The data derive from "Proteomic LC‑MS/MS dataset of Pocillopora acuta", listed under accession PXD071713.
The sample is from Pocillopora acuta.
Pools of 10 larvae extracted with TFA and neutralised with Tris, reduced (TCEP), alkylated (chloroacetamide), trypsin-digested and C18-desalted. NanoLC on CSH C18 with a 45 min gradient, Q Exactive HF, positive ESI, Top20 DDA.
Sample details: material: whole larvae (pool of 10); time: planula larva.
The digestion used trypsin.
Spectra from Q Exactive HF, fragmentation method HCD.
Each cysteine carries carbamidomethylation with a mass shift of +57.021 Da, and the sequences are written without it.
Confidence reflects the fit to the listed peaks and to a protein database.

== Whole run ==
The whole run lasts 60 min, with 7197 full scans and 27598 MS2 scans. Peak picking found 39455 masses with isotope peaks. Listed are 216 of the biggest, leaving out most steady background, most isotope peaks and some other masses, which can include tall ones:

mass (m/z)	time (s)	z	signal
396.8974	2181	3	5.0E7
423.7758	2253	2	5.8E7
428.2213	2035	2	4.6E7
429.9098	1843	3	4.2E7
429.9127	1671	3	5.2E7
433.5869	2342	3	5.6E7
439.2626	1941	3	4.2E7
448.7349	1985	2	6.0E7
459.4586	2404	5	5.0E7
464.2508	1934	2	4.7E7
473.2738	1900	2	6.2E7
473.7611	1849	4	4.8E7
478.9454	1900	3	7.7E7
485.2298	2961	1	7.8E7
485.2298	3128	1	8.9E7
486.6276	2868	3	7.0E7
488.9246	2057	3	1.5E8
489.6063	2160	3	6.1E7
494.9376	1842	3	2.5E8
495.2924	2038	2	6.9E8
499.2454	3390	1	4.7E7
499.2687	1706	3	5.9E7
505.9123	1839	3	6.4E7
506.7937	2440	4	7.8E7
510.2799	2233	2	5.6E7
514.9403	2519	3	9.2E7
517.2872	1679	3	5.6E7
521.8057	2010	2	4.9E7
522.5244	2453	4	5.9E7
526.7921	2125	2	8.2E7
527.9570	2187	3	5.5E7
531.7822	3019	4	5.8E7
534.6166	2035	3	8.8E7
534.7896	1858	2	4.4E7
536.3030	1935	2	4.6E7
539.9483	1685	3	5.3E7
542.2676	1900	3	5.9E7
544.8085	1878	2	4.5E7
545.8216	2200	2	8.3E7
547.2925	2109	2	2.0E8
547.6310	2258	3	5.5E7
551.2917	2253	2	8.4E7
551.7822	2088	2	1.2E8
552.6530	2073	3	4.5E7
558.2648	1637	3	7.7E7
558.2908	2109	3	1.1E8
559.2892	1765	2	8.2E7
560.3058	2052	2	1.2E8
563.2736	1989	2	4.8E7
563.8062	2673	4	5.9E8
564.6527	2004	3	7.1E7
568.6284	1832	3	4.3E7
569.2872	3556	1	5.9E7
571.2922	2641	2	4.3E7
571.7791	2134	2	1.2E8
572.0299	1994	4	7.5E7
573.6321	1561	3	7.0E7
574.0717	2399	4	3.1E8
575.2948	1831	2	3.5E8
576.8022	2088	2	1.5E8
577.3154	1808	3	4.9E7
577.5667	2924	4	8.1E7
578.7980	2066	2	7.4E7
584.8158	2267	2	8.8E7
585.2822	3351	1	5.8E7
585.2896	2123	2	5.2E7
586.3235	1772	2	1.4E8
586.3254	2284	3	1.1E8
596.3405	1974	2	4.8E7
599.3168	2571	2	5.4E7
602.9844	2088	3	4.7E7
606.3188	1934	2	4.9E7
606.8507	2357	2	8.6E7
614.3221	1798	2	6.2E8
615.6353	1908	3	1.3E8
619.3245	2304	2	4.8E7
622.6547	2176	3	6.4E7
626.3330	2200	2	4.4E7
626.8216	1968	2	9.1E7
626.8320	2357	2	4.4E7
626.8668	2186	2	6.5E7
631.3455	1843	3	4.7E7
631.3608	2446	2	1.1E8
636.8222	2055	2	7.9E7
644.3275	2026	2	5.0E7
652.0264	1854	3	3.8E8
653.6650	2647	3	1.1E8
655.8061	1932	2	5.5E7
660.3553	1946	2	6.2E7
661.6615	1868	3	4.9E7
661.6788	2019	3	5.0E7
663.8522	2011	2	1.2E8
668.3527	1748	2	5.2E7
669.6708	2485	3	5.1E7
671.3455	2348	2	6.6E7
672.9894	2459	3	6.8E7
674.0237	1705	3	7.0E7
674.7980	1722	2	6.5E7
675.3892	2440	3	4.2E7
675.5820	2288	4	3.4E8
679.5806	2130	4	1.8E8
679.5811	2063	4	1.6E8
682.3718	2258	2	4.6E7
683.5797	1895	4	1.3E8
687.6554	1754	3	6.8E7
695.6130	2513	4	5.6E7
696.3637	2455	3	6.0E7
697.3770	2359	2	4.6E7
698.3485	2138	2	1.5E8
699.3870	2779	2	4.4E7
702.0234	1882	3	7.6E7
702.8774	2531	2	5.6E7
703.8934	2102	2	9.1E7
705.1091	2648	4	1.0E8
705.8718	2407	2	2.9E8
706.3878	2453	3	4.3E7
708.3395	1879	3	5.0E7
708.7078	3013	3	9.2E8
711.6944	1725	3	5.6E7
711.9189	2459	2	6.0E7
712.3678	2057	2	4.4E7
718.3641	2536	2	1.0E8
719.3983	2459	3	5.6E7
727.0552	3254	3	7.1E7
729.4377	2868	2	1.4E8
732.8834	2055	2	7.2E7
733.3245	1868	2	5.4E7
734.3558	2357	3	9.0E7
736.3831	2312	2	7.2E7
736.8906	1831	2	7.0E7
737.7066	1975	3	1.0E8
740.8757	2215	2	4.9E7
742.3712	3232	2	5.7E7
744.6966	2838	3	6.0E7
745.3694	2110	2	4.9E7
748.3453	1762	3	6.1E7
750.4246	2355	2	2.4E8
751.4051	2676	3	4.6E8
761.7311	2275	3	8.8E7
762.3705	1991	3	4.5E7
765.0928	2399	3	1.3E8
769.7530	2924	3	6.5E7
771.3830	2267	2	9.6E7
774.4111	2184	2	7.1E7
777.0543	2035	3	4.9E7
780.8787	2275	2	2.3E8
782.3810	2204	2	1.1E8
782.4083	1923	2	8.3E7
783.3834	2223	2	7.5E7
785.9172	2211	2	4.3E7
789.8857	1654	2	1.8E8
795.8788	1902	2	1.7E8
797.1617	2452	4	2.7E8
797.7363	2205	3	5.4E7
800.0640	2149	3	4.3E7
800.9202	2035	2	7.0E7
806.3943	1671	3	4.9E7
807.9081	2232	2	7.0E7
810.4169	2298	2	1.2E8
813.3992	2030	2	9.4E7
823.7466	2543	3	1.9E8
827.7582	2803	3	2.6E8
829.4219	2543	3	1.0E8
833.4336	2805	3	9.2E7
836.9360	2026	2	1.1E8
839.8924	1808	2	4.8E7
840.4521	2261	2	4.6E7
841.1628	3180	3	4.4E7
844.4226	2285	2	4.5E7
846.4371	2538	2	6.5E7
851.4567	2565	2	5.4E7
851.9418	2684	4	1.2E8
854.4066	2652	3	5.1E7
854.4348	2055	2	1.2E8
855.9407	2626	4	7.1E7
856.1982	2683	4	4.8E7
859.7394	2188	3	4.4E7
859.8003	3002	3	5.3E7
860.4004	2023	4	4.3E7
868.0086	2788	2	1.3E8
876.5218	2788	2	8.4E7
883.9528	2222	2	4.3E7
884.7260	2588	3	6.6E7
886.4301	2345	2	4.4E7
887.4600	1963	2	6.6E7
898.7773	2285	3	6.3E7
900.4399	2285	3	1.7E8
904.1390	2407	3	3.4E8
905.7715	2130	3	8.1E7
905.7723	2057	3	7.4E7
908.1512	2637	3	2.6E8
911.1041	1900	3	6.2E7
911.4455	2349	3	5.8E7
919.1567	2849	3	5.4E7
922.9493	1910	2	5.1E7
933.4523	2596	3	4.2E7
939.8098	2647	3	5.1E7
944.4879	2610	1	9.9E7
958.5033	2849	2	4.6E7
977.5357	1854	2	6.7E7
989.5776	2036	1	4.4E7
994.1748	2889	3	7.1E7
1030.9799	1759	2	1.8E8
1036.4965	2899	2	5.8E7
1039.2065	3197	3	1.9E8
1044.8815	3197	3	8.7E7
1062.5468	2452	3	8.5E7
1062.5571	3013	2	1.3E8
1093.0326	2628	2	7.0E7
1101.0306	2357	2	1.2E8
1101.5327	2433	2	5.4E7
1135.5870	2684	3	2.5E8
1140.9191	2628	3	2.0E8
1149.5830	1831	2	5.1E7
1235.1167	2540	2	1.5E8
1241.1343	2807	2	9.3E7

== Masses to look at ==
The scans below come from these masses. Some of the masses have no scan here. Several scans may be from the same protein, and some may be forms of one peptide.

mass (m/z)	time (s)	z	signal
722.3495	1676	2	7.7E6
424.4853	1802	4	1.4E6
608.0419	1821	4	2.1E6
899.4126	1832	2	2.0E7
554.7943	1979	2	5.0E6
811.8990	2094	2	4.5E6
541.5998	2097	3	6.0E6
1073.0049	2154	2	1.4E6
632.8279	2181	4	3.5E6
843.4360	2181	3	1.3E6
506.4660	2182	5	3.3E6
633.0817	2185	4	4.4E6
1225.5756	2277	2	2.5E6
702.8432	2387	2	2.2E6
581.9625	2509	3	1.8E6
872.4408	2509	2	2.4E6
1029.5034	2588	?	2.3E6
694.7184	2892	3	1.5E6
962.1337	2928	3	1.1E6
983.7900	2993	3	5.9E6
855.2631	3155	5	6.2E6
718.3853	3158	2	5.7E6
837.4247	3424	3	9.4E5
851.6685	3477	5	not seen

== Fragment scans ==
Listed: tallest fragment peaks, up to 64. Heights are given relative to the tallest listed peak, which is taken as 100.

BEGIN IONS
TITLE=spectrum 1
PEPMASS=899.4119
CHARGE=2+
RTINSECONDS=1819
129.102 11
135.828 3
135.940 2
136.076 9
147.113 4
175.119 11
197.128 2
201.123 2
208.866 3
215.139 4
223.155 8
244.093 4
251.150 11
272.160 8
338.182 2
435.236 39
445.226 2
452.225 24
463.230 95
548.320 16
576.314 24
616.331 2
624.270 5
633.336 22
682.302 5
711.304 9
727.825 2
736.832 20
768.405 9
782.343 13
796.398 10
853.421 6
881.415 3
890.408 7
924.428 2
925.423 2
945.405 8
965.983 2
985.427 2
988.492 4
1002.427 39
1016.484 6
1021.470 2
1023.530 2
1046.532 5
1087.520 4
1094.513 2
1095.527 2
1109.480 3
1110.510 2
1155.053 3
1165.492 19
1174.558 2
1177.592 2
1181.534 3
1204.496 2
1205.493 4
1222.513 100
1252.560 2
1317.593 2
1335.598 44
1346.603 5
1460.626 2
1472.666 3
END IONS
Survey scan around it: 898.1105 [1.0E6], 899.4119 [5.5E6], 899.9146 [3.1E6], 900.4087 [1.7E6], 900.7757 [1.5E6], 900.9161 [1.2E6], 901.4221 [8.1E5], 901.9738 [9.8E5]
Assignment: [-17.0265]-QTIHLGYGYASGDNYR (99%)
Protein: Uncharacterized protein (pdam_00011479, A0A3M6TUS3, Pocillopora damicornis)
What each peak is: [(136.076, "Y immonium"), (175.119, "y1"), (197.128, "TI-H2O internal"), (215.139, "TI internal"), (223.155, "IH-CO internal"), (251.150, "IH internal"), (338.182, "y2"), (435.236, "a4"), (452.225, "y3"), (463.230, "b4"), (548.320, "a5"), (576.314, "b5"), (624.270, "y5"), (633.336, "b6"), (711.304, "y6"), (727.825, "y13-H2O²⁺"), (736.832, "y13²⁺"), (768.405, "a7"), (782.343, "y7"), (796.398, "b7"), (853.421, "b8"), (890.408, "prec-H2O²⁺"), (945.405, "y8"), (988.492, "a9"), (1002.427, "y9"), (1016.484, "b9"), (1087.520, "b10"), (1165.492, "y10"), (1174.558, "b11"), (1204.496, "y11-H2O"), (1205.493, "y11-NH3"), (1222.513, "y11"), (1317.593, "y12-H2O"), (1335.598, "y12"), (1346.603, "b13"), (1472.666, "y13")]

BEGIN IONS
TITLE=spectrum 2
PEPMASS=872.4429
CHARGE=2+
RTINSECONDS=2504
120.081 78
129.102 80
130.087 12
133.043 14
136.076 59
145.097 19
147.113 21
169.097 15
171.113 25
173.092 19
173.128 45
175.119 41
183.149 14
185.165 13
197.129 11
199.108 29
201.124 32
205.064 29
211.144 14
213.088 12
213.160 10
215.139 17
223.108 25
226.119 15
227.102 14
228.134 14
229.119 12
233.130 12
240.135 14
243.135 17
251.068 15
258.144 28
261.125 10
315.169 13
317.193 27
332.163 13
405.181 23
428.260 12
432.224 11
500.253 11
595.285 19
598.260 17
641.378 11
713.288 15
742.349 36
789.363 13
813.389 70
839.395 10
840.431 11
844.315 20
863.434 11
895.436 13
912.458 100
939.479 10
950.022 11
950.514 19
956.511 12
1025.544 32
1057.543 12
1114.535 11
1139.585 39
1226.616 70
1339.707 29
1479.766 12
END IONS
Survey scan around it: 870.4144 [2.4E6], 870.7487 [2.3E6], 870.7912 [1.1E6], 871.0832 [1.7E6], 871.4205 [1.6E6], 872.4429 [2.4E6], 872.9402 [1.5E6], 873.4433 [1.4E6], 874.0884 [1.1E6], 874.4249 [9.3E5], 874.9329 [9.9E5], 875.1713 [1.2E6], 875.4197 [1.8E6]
Assignment: TVGM[+15.9949]LSNIVAFYDAAR (99%)
Protein: H(+)-transporting two-sector ATPase (pdam_00017959, A0A3M6UBB5, Pocillopora damicornis)
What each peak is: [(120.081, "F immonium"), (136.076, "Y immonium"), (171.113, "VA internal"), (173.128, "a2"), (175.119, "y1"), (185.165, "IV-CO internal"), (201.124, "b2"), (205.064, "GM[+15.9949] internal"), (213.160, "IV internal"), (228.134, "NI internal"), (240.135, "b3-H2O"), (258.144, "b3"), (261.125, "M[+15.9949]L internal"), (317.193, "y3"), (405.181, "b4"), (432.224, "y4"), (500.253, "b5-H2O"), (595.285, "y5"), (742.349, "y6"), (813.389, "y7"), (863.434, "prec-H2O²⁺"), (895.436, "y8-NH3"), (912.458, "y8"), (1025.544, "y9"), (1139.585, "y10"), (1226.616, "y11"), (1339.707, "y12"), (1479.766, "y14-CH4SO")]

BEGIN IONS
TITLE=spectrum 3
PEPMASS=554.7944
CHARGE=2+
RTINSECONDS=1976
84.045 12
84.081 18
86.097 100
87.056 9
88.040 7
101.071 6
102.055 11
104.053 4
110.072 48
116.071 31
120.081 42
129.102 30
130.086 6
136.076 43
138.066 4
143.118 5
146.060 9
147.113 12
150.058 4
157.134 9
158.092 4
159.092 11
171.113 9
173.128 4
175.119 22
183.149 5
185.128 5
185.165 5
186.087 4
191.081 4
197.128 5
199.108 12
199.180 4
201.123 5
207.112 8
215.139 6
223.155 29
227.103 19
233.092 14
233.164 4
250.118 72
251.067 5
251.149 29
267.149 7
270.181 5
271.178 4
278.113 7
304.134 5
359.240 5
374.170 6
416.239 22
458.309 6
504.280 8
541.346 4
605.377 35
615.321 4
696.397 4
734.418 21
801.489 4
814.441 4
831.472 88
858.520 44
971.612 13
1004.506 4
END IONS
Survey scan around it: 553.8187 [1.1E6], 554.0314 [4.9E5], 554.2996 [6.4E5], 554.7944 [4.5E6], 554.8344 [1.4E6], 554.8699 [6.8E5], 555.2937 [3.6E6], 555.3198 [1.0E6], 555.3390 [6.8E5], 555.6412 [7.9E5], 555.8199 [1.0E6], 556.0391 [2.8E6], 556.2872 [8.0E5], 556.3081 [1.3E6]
Assignment: NYPEFVALR (99%)
Protein: H(+)-transporting two-sector ATPase (pdam_00017959, A0A3M6UBB5, Pocillopora damicornis)
What each peak is: [(84.045, "E-H2O immonium"), (86.097, "L/I immonium"), (87.056, "a1"), (102.055, "E immonium"), (120.081, "F immonium"), (136.076, "Y immonium"), (143.118, "VA-CO internal"), (157.134, "AL-CO internal"), (158.092, "y1-NH3"), (171.113, "VA internal"), (175.119, "y1"), (185.128, "AL internal"), (199.108, "PE-CO internal"), (227.103, "PE internal"), (250.118, "a2"), (271.178, "y2-NH3"), (278.113, "b2"), (359.240, "y3"), (374.170, "PEF internal"), (416.239, "y7²⁺"), (458.309, "y4"), (605.377, "y5"), (734.418, "y6"), (814.441, "y7-NH3"), (831.472, "y7")]

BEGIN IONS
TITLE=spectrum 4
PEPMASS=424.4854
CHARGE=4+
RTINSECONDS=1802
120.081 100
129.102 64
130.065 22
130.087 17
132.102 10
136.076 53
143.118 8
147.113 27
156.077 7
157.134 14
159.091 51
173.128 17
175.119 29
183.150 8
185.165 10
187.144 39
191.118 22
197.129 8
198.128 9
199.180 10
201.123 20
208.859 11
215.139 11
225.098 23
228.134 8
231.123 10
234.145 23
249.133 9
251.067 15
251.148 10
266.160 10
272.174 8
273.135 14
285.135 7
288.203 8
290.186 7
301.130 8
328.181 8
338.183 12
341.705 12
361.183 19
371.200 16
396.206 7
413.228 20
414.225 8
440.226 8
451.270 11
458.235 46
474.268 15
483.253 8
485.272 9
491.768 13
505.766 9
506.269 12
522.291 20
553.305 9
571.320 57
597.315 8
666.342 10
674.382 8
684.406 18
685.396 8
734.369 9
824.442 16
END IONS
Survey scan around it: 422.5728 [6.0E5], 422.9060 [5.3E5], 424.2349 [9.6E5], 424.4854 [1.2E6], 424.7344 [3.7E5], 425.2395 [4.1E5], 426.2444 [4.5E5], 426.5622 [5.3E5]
Assignment: KHFPSINWLISHSK with an M+1 precursor (99%)
Protein: H(+)-transporting two-sector ATPase (pdam_00017959, A0A3M6UBB5, Pocillopora damicornis)
What each peak is: [(120.081, "F immonium"), (129.102, "y1-H2O"), (130.087, "y1-NH3"), (147.113, "y1"), (159.091, "W immonium"), (173.128, "SI-CO internal"), (201.123, "SI internal"), (225.098, "SH internal"), (228.134, "IN internal"), (234.145, "y2"), (249.133, "b2-NH3"), (266.160, "b2"), (273.135, "NW-CO internal"), (285.135, "HF internal"), (301.130, "NW internal"), (338.183, "ISH internal"), (371.200, "y3"), (396.206, "b3-NH3"), (413.228, "b3"), (440.226, "y4-H2O"), (451.270, "LISH internal"), (458.235, "y4"), (505.766, "b8²⁺"), (506.269, "b8²⁺+i"), (553.305, "y5-H2O"), (571.320, "y5"), (597.315, "b5"), (684.406, "y6"), (824.442, "b7")]

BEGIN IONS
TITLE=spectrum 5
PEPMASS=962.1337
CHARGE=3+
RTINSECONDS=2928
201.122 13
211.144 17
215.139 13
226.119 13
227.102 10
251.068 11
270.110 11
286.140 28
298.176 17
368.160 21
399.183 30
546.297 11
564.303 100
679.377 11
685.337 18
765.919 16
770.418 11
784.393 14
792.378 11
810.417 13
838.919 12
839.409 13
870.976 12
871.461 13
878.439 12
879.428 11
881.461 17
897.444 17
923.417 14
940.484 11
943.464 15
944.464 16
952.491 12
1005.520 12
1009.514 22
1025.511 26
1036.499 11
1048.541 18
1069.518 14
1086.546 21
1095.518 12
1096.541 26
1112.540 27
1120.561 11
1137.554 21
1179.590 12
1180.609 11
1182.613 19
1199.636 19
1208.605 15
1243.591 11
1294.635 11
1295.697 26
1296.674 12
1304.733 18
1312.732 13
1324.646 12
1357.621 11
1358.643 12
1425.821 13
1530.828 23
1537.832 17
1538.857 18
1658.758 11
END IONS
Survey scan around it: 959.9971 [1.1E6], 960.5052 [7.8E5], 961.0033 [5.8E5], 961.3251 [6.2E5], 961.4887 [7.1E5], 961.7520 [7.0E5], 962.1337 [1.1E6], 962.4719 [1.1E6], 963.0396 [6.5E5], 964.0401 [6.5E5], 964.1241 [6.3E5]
Assignment: FGYVFAVSGPVVTAENM[+15.9949]SGAAMYELVR with an M+3 precursor (98%)
Protein: H(+)-transporting two-sector ATPase (pdam_00017959, A0A3M6UBB5, Pocillopora damicornis)
What each peak is: [(368.160, "b3"), (679.377, "y5"), (685.337, "b6"), (784.393, "b7"), (810.417, "y6"), (879.428, "y16²⁺"), (881.461, "y7"), (952.491, "y8"), (1009.514, "y9"), (1025.511, "b10"), (1096.541, "y10"), (1179.590, "y11-CH4SO"), (1243.591, "y11"), (1357.621, "y12"), (1358.643, "y26-H2O²⁺"), (1658.758, "y15")]

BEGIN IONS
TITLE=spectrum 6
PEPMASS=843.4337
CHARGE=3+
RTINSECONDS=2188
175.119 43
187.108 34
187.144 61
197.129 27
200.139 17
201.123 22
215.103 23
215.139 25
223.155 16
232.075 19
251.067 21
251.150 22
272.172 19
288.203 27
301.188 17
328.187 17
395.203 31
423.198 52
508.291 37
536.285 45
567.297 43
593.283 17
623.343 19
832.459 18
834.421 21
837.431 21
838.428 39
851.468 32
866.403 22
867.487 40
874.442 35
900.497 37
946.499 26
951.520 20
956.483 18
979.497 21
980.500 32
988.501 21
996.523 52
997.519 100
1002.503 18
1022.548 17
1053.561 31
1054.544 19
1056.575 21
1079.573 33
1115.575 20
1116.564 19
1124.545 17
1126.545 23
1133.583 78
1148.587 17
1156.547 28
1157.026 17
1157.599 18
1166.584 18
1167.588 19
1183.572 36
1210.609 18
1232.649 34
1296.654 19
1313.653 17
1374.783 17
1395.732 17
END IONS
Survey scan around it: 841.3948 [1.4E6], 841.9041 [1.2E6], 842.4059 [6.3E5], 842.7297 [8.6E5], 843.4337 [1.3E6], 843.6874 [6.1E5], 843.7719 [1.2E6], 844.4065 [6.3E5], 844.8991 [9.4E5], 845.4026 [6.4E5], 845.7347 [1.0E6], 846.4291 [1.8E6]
Assignment: IGDHITGGDLFGIVHENTLLNHR (90%)
Protein: H(+)-transporting two-sector ATPase (pdam_00017959, A0A3M6UBB5, Pocillopora damicornis)
What each peak is: [(175.119, "y1"), (395.203, "a4"), (423.198, "b4"), (508.291, "a5"), (536.285, "b5"), (567.297, "y9²⁺"), (837.431, "prec-H2O³⁺"), (866.403, "b9"), (867.487, "y7"), (946.499, "y17²⁺"), (979.497, "b10"), (988.501, "y18-NH3²⁺"), (996.523, "y8"), (1053.561, "y19²⁺"), (1115.575, "y9-H2O"), (1116.564, "y9-NH3"), (1126.545, "b11"), (1133.583, "y9"), (1183.572, "b12"), (1232.649, "y10"), (1296.654, "b13"), (1395.732, "b14")]

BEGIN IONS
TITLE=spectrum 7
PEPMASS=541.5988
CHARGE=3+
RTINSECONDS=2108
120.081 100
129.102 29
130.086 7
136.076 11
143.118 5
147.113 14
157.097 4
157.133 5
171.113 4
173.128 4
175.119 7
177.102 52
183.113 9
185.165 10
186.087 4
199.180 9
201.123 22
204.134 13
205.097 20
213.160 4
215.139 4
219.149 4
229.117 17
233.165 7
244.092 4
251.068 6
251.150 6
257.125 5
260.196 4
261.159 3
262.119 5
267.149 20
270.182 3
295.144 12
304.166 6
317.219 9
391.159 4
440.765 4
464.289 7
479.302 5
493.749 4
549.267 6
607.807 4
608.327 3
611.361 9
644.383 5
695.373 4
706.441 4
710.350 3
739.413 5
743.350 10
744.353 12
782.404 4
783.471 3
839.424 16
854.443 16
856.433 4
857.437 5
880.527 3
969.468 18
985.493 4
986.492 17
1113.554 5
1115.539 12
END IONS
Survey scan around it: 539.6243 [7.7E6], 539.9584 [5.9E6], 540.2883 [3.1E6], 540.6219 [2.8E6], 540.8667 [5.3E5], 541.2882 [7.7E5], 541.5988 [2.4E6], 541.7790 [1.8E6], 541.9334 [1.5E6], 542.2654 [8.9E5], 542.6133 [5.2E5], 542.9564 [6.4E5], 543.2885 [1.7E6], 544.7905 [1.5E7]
Assignment: GFGFVEFGSSEGFKK (99%)
Protein: RRM domain-containing protein (pdam_00003775, A0A3M6UEE1, Pocillopora damicornis)
What each peak is: [(120.081, "F immonium"), (129.102, "y1-H2O"), (130.086, "y1-NH3"), (147.113, "y1"), (177.102, "a2"), (205.097, "b2"), (262.119, "b3"), (304.166, "GFV internal"), (479.302, "y4"), (493.749, "y9²⁺"), (549.267, "y10-H2O²⁺"), (607.807, "y11²⁺"), (695.373, "y6"), (782.404, "y7"), (839.424, "y8"), (969.468, "y9-NH3"), (986.492, "y9"), (1115.539, "y10")]
Likely co-fragmented peptide: LDDQFFLGK, charge 2, m/z 541.78; its peaks: y2 204.134, b2 229.117, y3 317.219, y4 464.289, y6 739.413, y7 854.443

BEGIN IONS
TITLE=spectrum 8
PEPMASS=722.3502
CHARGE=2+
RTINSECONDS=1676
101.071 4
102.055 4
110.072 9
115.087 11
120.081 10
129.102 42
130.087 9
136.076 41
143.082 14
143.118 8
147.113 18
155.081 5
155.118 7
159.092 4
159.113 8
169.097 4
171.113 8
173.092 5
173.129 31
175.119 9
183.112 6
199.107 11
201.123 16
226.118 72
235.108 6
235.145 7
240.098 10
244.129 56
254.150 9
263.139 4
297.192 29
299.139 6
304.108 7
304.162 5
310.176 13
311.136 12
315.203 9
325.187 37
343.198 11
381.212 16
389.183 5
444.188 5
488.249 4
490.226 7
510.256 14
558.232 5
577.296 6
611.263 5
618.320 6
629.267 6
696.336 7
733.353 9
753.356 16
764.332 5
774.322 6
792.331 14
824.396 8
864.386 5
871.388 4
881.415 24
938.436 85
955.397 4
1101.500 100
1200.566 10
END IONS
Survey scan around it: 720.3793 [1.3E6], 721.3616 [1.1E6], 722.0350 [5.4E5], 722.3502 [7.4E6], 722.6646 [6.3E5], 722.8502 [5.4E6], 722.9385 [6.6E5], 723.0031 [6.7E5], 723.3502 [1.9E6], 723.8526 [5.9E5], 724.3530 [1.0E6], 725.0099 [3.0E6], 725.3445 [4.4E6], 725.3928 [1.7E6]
Assignment: SVSWDYKPEGFK with an M+1 precursor (40%); or GSDDGIYLIEYAK (25%)
The fragments do not clearly separate these candidates.
Protein: H(+)-transporting two-sector ATPase (pdam_00017959, A0A3M6UBB5, Pocillopora damicornis), if the peptide is right
What each peak is (best match): [(102.055, "E immonium"), (120.081, "F immonium"), (129.102, "y1-H2O"), (130.087, "y1-NH3"), (136.076, "Y immonium"), (147.113, "y1"), (159.092, "W immonium"), (159.113, "a2"), (169.097, "b2-H2O"), (577.296, "y5")]

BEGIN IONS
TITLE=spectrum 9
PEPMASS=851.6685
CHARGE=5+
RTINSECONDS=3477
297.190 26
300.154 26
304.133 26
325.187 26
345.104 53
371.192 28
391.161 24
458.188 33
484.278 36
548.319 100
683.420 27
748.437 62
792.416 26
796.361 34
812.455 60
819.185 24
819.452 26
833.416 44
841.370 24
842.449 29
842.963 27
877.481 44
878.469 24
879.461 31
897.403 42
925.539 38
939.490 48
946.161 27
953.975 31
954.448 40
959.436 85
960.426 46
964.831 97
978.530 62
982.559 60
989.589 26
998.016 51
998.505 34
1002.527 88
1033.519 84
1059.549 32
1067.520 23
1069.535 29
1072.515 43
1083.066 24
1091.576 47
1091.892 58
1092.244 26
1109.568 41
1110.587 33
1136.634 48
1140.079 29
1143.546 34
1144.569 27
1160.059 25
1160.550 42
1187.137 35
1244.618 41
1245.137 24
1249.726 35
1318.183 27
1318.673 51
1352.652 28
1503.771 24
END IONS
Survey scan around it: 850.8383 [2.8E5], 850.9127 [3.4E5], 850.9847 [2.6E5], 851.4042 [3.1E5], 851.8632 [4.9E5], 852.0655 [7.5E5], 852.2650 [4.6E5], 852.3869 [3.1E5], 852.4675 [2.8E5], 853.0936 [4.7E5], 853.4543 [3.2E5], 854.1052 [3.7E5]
Assignment: TGKPLSVELGPGILGSIFDGIQRPLKDINEMTESIYIPR (90%)
Protein: H(+)-transporting two-sector ATPase (pdam_00017959, A0A3M6UBB5, Pocillopora damicornis)
What each peak is: [(300.154, "ELG internal"), (325.187, "LGPG internal"), (548.319, "y4"), (748.437, "y6"), (812.455, "b8"), (877.481, "y7"), (925.539, "b9"), (964.831, "y25³⁺"), (978.530, "y8"), (982.559, "b10"), (1002.527, "y26³⁺"), (1091.576, "y29³⁺"), (1109.568, "y9"), (1110.587, "y30³⁺"), (1136.634, "b12"), (1187.137, "y20²⁺"), (1249.726, "b13"), (1318.183, "y22²⁺"), (1352.652, "y11")]

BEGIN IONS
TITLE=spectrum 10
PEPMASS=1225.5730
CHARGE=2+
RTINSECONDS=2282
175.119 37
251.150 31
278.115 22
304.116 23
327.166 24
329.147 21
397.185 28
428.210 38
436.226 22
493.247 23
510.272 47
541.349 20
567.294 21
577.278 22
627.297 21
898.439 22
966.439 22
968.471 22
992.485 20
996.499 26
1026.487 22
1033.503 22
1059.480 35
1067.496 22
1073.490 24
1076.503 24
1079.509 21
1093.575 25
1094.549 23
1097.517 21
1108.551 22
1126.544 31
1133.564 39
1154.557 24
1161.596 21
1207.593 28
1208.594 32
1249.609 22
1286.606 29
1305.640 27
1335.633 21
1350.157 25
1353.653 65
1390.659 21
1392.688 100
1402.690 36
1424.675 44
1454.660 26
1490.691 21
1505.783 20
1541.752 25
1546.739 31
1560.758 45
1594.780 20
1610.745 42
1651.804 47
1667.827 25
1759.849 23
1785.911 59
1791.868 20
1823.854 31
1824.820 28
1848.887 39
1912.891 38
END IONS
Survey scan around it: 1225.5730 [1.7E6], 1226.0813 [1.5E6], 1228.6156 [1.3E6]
Assignment: LGYGFGGM[+15.9949]GGLAGYHGVGGVTGTSVY (90%)
Protein: Uncharacterized protein (pdam_00011479, A0A3M6TUS3, Pocillopora damicornis)
What each peak is: [(278.115, "GYG internal"), (577.278, "b6-H2O"), (627.297, "y6"), (996.499, "y11"), (1026.487, "b11"), (1076.503, "b24-H2O²⁺"), (1079.509, "b12-H2O"), (1097.517, "b12"), (1133.564, "y12"), (1335.633, "y14-H2O"), (1353.653, "y14"), (1390.659, "b15-CH4SO"), (1424.675, "y15"), (1454.660, "b15"), (1546.739, "b17-CH4SO"), (1594.780, "y17"), (1610.745, "b17"), (1651.804, "y18"), (1759.849, "b20-CH4SO"), (1791.868, "y20-CH4SO"), (1823.854, "b20"), (1848.887, "y21-CH4SO"), (1912.891, "y21")]

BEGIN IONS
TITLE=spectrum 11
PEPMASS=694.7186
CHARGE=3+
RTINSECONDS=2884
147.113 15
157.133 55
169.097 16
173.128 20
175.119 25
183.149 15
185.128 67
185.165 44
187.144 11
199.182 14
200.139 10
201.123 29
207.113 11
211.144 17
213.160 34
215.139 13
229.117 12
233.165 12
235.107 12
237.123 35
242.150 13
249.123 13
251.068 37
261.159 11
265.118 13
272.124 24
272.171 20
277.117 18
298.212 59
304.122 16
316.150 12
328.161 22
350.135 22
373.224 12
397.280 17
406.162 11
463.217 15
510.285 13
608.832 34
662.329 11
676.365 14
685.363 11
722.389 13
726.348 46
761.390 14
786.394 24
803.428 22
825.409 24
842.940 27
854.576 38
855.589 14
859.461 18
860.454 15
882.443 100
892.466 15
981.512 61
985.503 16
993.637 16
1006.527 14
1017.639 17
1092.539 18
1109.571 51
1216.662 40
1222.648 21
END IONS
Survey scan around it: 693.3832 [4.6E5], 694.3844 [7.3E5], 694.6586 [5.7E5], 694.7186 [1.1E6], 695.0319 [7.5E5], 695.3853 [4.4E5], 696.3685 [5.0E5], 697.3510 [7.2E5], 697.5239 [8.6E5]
Assignment: ALLVLSDFLQVGVSEHTPR with an M+1 precursor (99%)
Protein: Ketoreductase domain-containing protein (PMEA_00020619, A0AAU9XCU7, Pocillopora meandrina)
What each peak is: [(157.133, "a2"), (173.128, "LS-CO internal"), (175.119, "y1"), (185.128, "b2"), (185.165, "LV-CO internal"), (201.123, "LS internal"), (213.160, "LV internal"), (233.165, "FL-CO internal"), (242.150, "LQ internal"), (261.159, "FL internal"), (272.171, "y2"), (298.212, "b3"), (316.150, "LSD internal"), (350.135, "SDF internal"), (373.224, "y3"), (397.280, "b4"), (463.217, "LSDF internal"), (510.285, "y4"), (676.365, "y12-H2O²⁺"), (685.363, "y12²⁺"), (726.348, "y6"), (786.394, "y14²⁺"), (842.940, "y15²⁺"), (882.443, "y8"), (892.466, "y16²⁺"), (981.512, "y9"), (1092.539, "y10-NH3"), (1109.571, "y10"), (1222.648, "y11")]

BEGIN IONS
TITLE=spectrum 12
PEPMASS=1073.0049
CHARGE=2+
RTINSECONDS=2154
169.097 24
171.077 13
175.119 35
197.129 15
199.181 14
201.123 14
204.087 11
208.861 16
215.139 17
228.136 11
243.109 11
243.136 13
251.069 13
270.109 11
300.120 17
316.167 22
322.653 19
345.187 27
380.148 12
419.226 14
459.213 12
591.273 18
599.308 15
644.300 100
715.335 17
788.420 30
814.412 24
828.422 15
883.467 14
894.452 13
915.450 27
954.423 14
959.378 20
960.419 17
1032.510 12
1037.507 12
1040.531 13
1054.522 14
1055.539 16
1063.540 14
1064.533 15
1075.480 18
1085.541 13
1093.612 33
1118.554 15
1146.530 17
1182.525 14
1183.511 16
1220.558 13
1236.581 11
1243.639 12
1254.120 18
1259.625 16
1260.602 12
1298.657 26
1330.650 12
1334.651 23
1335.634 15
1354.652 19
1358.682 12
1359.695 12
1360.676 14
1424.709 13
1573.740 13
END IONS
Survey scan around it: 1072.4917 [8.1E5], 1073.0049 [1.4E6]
Assignment: SLEEIDQALADGDPETSLNK (90%)
Protein: Outer dynein arm-docking complex subunit 4 (pdam_00020365, A0A3M6UH77, Pocillopora damicornis)
What each peak is: [(201.123, "b2"), (459.213, "b4"), (788.420, "y7"), (1075.480, "y10"), (1146.530, "y11"), (1259.625, "y12"), (1330.650, "y13"), (1573.740, "y15")]

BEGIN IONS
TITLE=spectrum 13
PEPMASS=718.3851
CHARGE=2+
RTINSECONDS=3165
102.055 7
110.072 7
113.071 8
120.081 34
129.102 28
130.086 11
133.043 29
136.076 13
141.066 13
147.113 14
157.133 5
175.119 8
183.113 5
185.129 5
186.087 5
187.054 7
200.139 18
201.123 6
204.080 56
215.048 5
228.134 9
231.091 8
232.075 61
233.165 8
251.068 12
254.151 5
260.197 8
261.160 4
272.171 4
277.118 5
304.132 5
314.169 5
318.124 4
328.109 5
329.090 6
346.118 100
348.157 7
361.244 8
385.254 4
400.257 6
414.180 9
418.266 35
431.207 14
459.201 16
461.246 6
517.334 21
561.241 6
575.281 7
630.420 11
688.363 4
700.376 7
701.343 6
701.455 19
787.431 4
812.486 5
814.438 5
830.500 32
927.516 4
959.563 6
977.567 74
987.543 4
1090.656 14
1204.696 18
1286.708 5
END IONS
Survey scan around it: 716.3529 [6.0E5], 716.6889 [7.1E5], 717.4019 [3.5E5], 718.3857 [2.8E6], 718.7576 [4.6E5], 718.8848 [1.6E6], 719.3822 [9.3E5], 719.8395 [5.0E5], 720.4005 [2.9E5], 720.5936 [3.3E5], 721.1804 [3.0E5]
Assignment: CANIFEALVGTLK (99%)
Protein: Costars domain-containing protein (pdam_00009660, A0A3M6UAT7, Pocillopora damicornis)
What each peak is: [(102.055, "E immonium"), (120.081, "F immonium"), (129.102, "y1-H2O"), (130.086, "y1-NH3"), (133.043, "a1"), (147.113, "y1"), (157.133, "AL-CO internal"), (185.129, "AL internal"), (186.087, "AN internal"), (200.139, "NI-CO internal"), (204.080, "a2"), (228.134, "NI internal"), (232.075, "b2"), (233.165, "IF-CO internal"), (260.197, "y2"), (261.160, "IF internal"), (277.118, "FE internal"), (314.169, "EAL internal"), (318.124, "a3"), (328.109, "b3-H2O"), (329.090, "b3-NH3"), (346.118, "b3"), (348.157, "FEA internal"), (361.244, "y3"), (400.257, "y4-H2O"), (418.266, "y4"), (431.207, "a4"), (459.201, "b4"), (517.334, "y5"), (630.420, "y6"), (701.455, "y7"), (812.486, "y8-H2O"), (830.500, "y8"), (959.563, "y9-H2O"), (977.567, "y9"), (1090.656, "y10"), (1204.696, "y11")]

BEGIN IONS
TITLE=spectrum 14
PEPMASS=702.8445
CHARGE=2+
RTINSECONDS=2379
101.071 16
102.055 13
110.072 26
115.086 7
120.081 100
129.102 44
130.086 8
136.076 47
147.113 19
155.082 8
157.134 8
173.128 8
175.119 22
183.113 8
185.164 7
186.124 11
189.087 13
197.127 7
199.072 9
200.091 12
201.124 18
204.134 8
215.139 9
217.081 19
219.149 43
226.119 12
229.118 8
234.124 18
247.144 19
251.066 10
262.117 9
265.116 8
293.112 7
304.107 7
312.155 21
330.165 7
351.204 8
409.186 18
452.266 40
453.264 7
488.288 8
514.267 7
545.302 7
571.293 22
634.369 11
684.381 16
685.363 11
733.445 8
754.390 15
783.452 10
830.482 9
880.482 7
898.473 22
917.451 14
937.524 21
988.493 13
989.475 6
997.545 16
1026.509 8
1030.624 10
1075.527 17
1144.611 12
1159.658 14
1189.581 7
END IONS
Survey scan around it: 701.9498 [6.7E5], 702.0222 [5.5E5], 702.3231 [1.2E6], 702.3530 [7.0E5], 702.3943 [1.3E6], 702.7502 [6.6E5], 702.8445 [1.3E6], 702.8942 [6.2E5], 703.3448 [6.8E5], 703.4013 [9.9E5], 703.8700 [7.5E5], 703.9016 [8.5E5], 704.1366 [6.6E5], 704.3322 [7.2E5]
Assignment: DTLSAYFQQFGK (99%)
Protein: RRM domain-containing protein (pdam_00003775, A0A3M6UEE1, Pocillopora damicornis)
What each peak is: [(101.071, "Q immonium"), (120.081, "F immonium"), (129.102, "y1-H2O"), (130.086, "y1-NH3"), (136.076, "Y immonium"), (147.113, "y1"), (186.124, "y2-H2O"), (189.087, "a2"), (199.072, "b2-H2O"), (204.134, "y2"), (217.081, "b2"), (312.155, "b3-H2O"), (330.165, "b3"), (351.204, "y3"), (754.390, "y6"), (917.451, "y7"), (988.493, "y8"), (1075.527, "y9")]
Likely co-fragmented peptide: NFFVDVLGPNQR, charge 2, m/z 703.36; its peaks: y1 175.119, b2 262.117, b3 409.186, y5 571.293, y6 684.381, y7 783.452, y8 898.473, y9 997.545, y10 1144.611

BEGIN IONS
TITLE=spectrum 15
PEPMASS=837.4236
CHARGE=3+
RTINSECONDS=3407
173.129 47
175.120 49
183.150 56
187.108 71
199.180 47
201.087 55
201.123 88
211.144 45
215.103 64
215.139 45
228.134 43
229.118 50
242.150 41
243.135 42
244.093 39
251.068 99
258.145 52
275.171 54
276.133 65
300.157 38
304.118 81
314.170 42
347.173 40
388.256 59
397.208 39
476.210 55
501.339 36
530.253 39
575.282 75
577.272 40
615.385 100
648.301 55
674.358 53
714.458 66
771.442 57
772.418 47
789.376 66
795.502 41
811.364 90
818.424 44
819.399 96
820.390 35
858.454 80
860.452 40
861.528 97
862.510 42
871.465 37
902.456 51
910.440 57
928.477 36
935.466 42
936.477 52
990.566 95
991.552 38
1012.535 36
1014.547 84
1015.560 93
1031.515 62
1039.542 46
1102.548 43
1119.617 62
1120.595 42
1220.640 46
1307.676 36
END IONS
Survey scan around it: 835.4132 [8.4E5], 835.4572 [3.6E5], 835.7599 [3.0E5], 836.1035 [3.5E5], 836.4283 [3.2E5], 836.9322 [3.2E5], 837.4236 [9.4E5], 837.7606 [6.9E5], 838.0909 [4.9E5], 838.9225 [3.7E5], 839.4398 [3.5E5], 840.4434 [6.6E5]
Assignment: AGFAEVVDLEATSTEEFVNLIQK (99%)
Protein: Glucuronosyltransferase (pdam_00005901, A0A3M6TBC4, Pocillopora damicornis)
What each peak is: [(258.145, "y2-NH3"), (275.171, "y2"), (276.133, "b3"), (300.157, "AEV internal"), (314.170, "VVD internal"), (347.173, "b4"), (388.256, "y3"), (476.210, "b5"), (501.339, "y4"), (575.282, "b6"), (615.385, "y5"), (674.358, "b7"), (714.458, "y6"), (789.376, "b8"), (861.528, "y7"), (902.456, "b9"), (910.440, "y16-NH3²⁺"), (990.566, "y8"), (1031.515, "b10"), (1102.548, "b11"), (1119.617, "y9"), (1220.640, "y10"), (1307.676, "y11")]

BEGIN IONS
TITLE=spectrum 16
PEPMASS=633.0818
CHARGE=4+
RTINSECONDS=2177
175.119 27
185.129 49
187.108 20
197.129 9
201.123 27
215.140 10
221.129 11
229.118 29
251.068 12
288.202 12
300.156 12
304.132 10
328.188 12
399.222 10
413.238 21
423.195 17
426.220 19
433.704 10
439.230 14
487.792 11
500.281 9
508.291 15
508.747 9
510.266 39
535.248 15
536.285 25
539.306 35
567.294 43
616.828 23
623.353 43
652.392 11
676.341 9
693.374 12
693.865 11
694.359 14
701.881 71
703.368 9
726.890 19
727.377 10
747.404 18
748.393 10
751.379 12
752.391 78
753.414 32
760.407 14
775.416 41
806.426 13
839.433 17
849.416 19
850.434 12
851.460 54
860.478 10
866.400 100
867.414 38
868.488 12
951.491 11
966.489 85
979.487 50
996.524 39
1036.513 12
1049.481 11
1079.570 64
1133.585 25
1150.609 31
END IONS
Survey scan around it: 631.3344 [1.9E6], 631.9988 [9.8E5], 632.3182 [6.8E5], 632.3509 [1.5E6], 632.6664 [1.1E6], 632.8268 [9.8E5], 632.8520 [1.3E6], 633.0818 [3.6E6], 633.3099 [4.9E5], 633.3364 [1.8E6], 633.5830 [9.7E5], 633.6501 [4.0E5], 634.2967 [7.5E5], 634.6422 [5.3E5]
Assignment: IGDHITGGDLFGIVHENTLLNHR with an M+1 precursor (99%)
Protein: H(+)-transporting two-sector ATPase (pdam_00017959, A0A3M6UBB5, Pocillopora damicornis)
What each peak is: [(175.119, "y1"), (423.195, "b4"), (426.220, "y3"), (433.704, "b9²⁺"), (508.291, "a5"), (536.285, "b5"), (539.306, "y4"), (567.294, "y9²⁺"), (616.828, "y10²⁺"), (652.392, "y5"), (676.341, "b7-H2O"), (693.374, "y12-NH3²⁺"), (694.359, "b7"), (701.881, "y12²⁺"), (748.393, "y20³⁺"), (751.379, "b8"), (775.416, "y13²⁺"), (866.400, "b9"), (951.491, "a10"), (979.487, "b10"), (996.524, "y8"), (1133.585, "y9")]

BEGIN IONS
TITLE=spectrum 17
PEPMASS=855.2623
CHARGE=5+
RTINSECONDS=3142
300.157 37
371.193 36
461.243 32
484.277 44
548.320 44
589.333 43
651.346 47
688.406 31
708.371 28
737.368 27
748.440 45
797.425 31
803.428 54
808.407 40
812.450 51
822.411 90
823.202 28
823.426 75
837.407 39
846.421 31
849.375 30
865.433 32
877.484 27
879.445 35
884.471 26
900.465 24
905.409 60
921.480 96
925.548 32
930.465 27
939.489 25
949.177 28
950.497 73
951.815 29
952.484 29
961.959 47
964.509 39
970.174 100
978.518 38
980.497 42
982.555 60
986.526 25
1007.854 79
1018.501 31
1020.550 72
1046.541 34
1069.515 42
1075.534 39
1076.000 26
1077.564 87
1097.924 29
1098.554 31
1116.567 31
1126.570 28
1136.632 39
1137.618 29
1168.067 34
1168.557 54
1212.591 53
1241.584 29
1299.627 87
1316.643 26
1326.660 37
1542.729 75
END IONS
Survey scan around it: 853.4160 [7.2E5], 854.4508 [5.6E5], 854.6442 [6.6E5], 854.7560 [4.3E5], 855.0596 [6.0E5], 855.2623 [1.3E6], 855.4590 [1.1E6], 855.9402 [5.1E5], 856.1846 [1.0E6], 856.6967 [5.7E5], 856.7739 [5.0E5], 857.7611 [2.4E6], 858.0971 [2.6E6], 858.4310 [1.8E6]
Assignment: TGKPLSVELGPGILGSIFDGIQRPLKDIN[+0.9840]EM[+15.9949]TESIYIPR with an M+1 precursor (70%); or TGKPLSVELGPGILGSIFDGIQRPLKDINEM[+15.9949]TESIYIPR with an M+2 precursor (15%)
Deamidation and a 13C precursor both add about 1 Da.
Protein: H(+)-transporting two-sector ATPase (pdam_00017959, A0A3M6UBB5, Pocillopora damicornis)
What each peak is (best match): [(548.320, "y4"), (748.440, "y6"), (797.425, "y20³⁺"), (812.450, "b8"), (877.484, "y7"), (925.548, "b9"), (978.518, "y8"), (982.555, "b10"), (1046.541, "y17²⁺"), (1136.632, "b12"), (1326.660, "y22²⁺")]

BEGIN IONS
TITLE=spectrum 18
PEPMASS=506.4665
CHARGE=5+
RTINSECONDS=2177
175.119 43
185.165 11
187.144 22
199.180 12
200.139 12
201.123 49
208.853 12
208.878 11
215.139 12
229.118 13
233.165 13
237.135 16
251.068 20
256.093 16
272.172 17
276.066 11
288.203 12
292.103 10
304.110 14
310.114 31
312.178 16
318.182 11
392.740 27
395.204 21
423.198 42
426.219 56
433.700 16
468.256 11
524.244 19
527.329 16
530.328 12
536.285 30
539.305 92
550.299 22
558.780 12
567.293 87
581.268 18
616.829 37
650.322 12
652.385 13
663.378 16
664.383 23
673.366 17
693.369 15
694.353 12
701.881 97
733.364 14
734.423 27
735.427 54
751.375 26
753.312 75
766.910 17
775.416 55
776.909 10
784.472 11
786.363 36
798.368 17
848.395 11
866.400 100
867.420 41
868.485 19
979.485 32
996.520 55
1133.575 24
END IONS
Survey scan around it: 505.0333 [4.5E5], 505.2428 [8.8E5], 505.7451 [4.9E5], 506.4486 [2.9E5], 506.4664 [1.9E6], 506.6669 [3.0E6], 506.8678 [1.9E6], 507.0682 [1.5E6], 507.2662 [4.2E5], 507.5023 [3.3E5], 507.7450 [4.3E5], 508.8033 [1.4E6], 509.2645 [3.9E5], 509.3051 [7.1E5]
Same neutral mass as scan 6, in a different charge state and at about the same time. Shared peaks include scan 6's b4, b5, b9, b10, y1, y8, y9 and y9²⁺.
Assignment: IGDHITGGDLFGIVHENTLLNHR (99%)
Protein: H(+)-transporting two-sector ATPase (pdam_00017959, A0A3M6UBB5, Pocillopora damicornis)
What each peak is: [(175.119, "y1"), (187.144, "IT-CO internal"), (201.123, "DL-CO internal"), (215.139, "IT internal"), (229.118, "DL internal"), (237.135, "VH internal"), (310.114, "GDH internal"), (312.178, "y2"), (318.182, "y5-NH3²⁺"), (395.204, "a4"), (423.198, "b4"), (426.219, "y3"), (433.700, "b9²⁺"), (468.256, "y12³⁺"), (536.285, "b5"), (539.305, "y4"), (558.780, "y9-NH3²⁺"), (567.293, "y9²⁺"), (616.829, "y10²⁺"), (652.385, "y5"), (673.366, "y11²⁺"), (693.369, "y12-NH3²⁺"), (694.353, "b7"), (701.881, "y12²⁺"), (733.364, "b8-H2O"), (735.427, "y6-H2O"), (751.375, "b8"), (775.416, "y13²⁺"), (848.395, "b9-H2O"), (866.400, "b9"), (979.485, "b10"), (996.520, "y8"), (1133.575, "y9")]

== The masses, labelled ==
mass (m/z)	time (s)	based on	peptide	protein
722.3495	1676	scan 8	SVSWDYKPEGFK with an M+1 precursor (only a guess)	H(+)-transporting two-sector ATPase (A0A3M6UBB5), if the peptide is right
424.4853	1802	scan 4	KHFPSINWLISHSK with an M+1 precursor	H(+)-transporting two-sector ATPase (A0A3M6UBB5)
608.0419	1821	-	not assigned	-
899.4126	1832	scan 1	[-17.0265]-QTIHLGYGYASGDNYR	Uncharacterized protein (A0A3M6TUS3)
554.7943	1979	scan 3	NYPEFVALR	H(+)-transporting two-sector ATPase (A0A3M6UBB5)
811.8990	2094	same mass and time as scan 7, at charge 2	GFGFVEFGSSEGFKK	RRM domain-containing protein (A0A3M6UEE1)
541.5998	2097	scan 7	GFGFVEFGSSEGFKK	RRM domain-containing protein (A0A3M6UEE1)
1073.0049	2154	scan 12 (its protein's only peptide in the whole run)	SLEEIDQALADGDPETSLNK	Outer dynein arm-docking complex subunit 4 (A0A3M6UH77) (rests on one peptide)
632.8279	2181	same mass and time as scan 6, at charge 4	IGDHITGGDLFGIVHENTLLNHR	H(+)-transporting two-sector ATPase (A0A3M6UBB5)
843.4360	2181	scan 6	IGDHITGGDLFGIVHENTLLNHR	H(+)-transporting two-sector ATPase (A0A3M6UBB5)
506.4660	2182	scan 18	IGDHITGGDLFGIVHENTLLNHR	H(+)-transporting two-sector ATPase (A0A3M6UBB5)
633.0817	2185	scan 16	IGDHITGGDLFGIVHENTLLNHR with an M+1 precursor	H(+)-transporting two-sector ATPase (A0A3M6UBB5)
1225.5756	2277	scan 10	LGYGFGGM[+15.9949]GGLAGYHGVGGVTGTSVY	Uncharacterized protein (A0A3M6TUS3)
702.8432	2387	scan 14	DTLSAYFQQFGK	RRM domain-containing protein (A0A3M6UEE1)
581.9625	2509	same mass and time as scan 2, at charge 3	TVGM[+15.9949]LSNIVAFYDAAR	H(+)-transporting two-sector ATPase (A0A3M6UBB5)
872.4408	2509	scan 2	TVGM[+15.9949]LSNIVAFYDAAR	H(+)-transporting two-sector ATPase (A0A3M6UBB5)
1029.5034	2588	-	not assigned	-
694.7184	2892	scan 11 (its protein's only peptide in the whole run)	ALLVLSDFLQVGVSEHTPR with an M+1 precursor	Ketoreductase domain-containing protein (A0AAU9XCU7) (rests on one peptide)
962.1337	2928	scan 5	FGYVFAVSGPVVTAENM[+15.9949]SGAAMYELVR with an M+3 precursor	H(+)-transporting two-sector ATPase (A0A3M6UBB5)
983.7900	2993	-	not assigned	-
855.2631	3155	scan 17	TGKPLSVELGPGILGSIFDGIQRPLKDIN[+0.9840]EM[+15.9949]TESIYIPR with an M+1 precursor (uncertain)	H(+)-transporting two-sector ATPase (A0A3M6UBB5)
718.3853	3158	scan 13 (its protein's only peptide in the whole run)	CANIFEALVGTLK	Costars domain-containing protein (A0A3M6UAT7) (rests on one peptide)
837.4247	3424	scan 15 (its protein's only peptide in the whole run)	AGFAEVVDLEATSTEEFVNLIQK	Glucuronosyltransferase (A0A3M6TBC4) (rests on one peptide)
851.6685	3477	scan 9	TGKPLSVELGPGILGSIFDGIQRPLKDINEMTESIYIPR	H(+)-transporting two-sector ATPase (A0A3M6UBB5)

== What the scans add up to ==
- Scans 1 and 10: 2 peptides of Uncharacterized protein (pdam_00011479, A0A3M6TUS3, Pocillopora damicornis). These scans cover residues 1156-1197 of its 1380 residues.
- Scans 2, 3, 4, 5, 6, 9, 16, 17 and 18: 6 peptides of H(+)-transporting two-sector ATPase (pdam_00017959, A0A3M6UBB5, Pocillopora damicornis). These scans cover residues 31-57, 95-133, 155-177, 455-468, 480-488 and 549-564 of its 629 residues. Scan 8 may belong here too.
- Scans 7 and 14: 2 peptides of RRM domain-containing protein (pdam_00003775, A0A3M6UEE1, Pocillopora damicornis). These scans cover residues 24-35 and 59-73 of its 86 residues.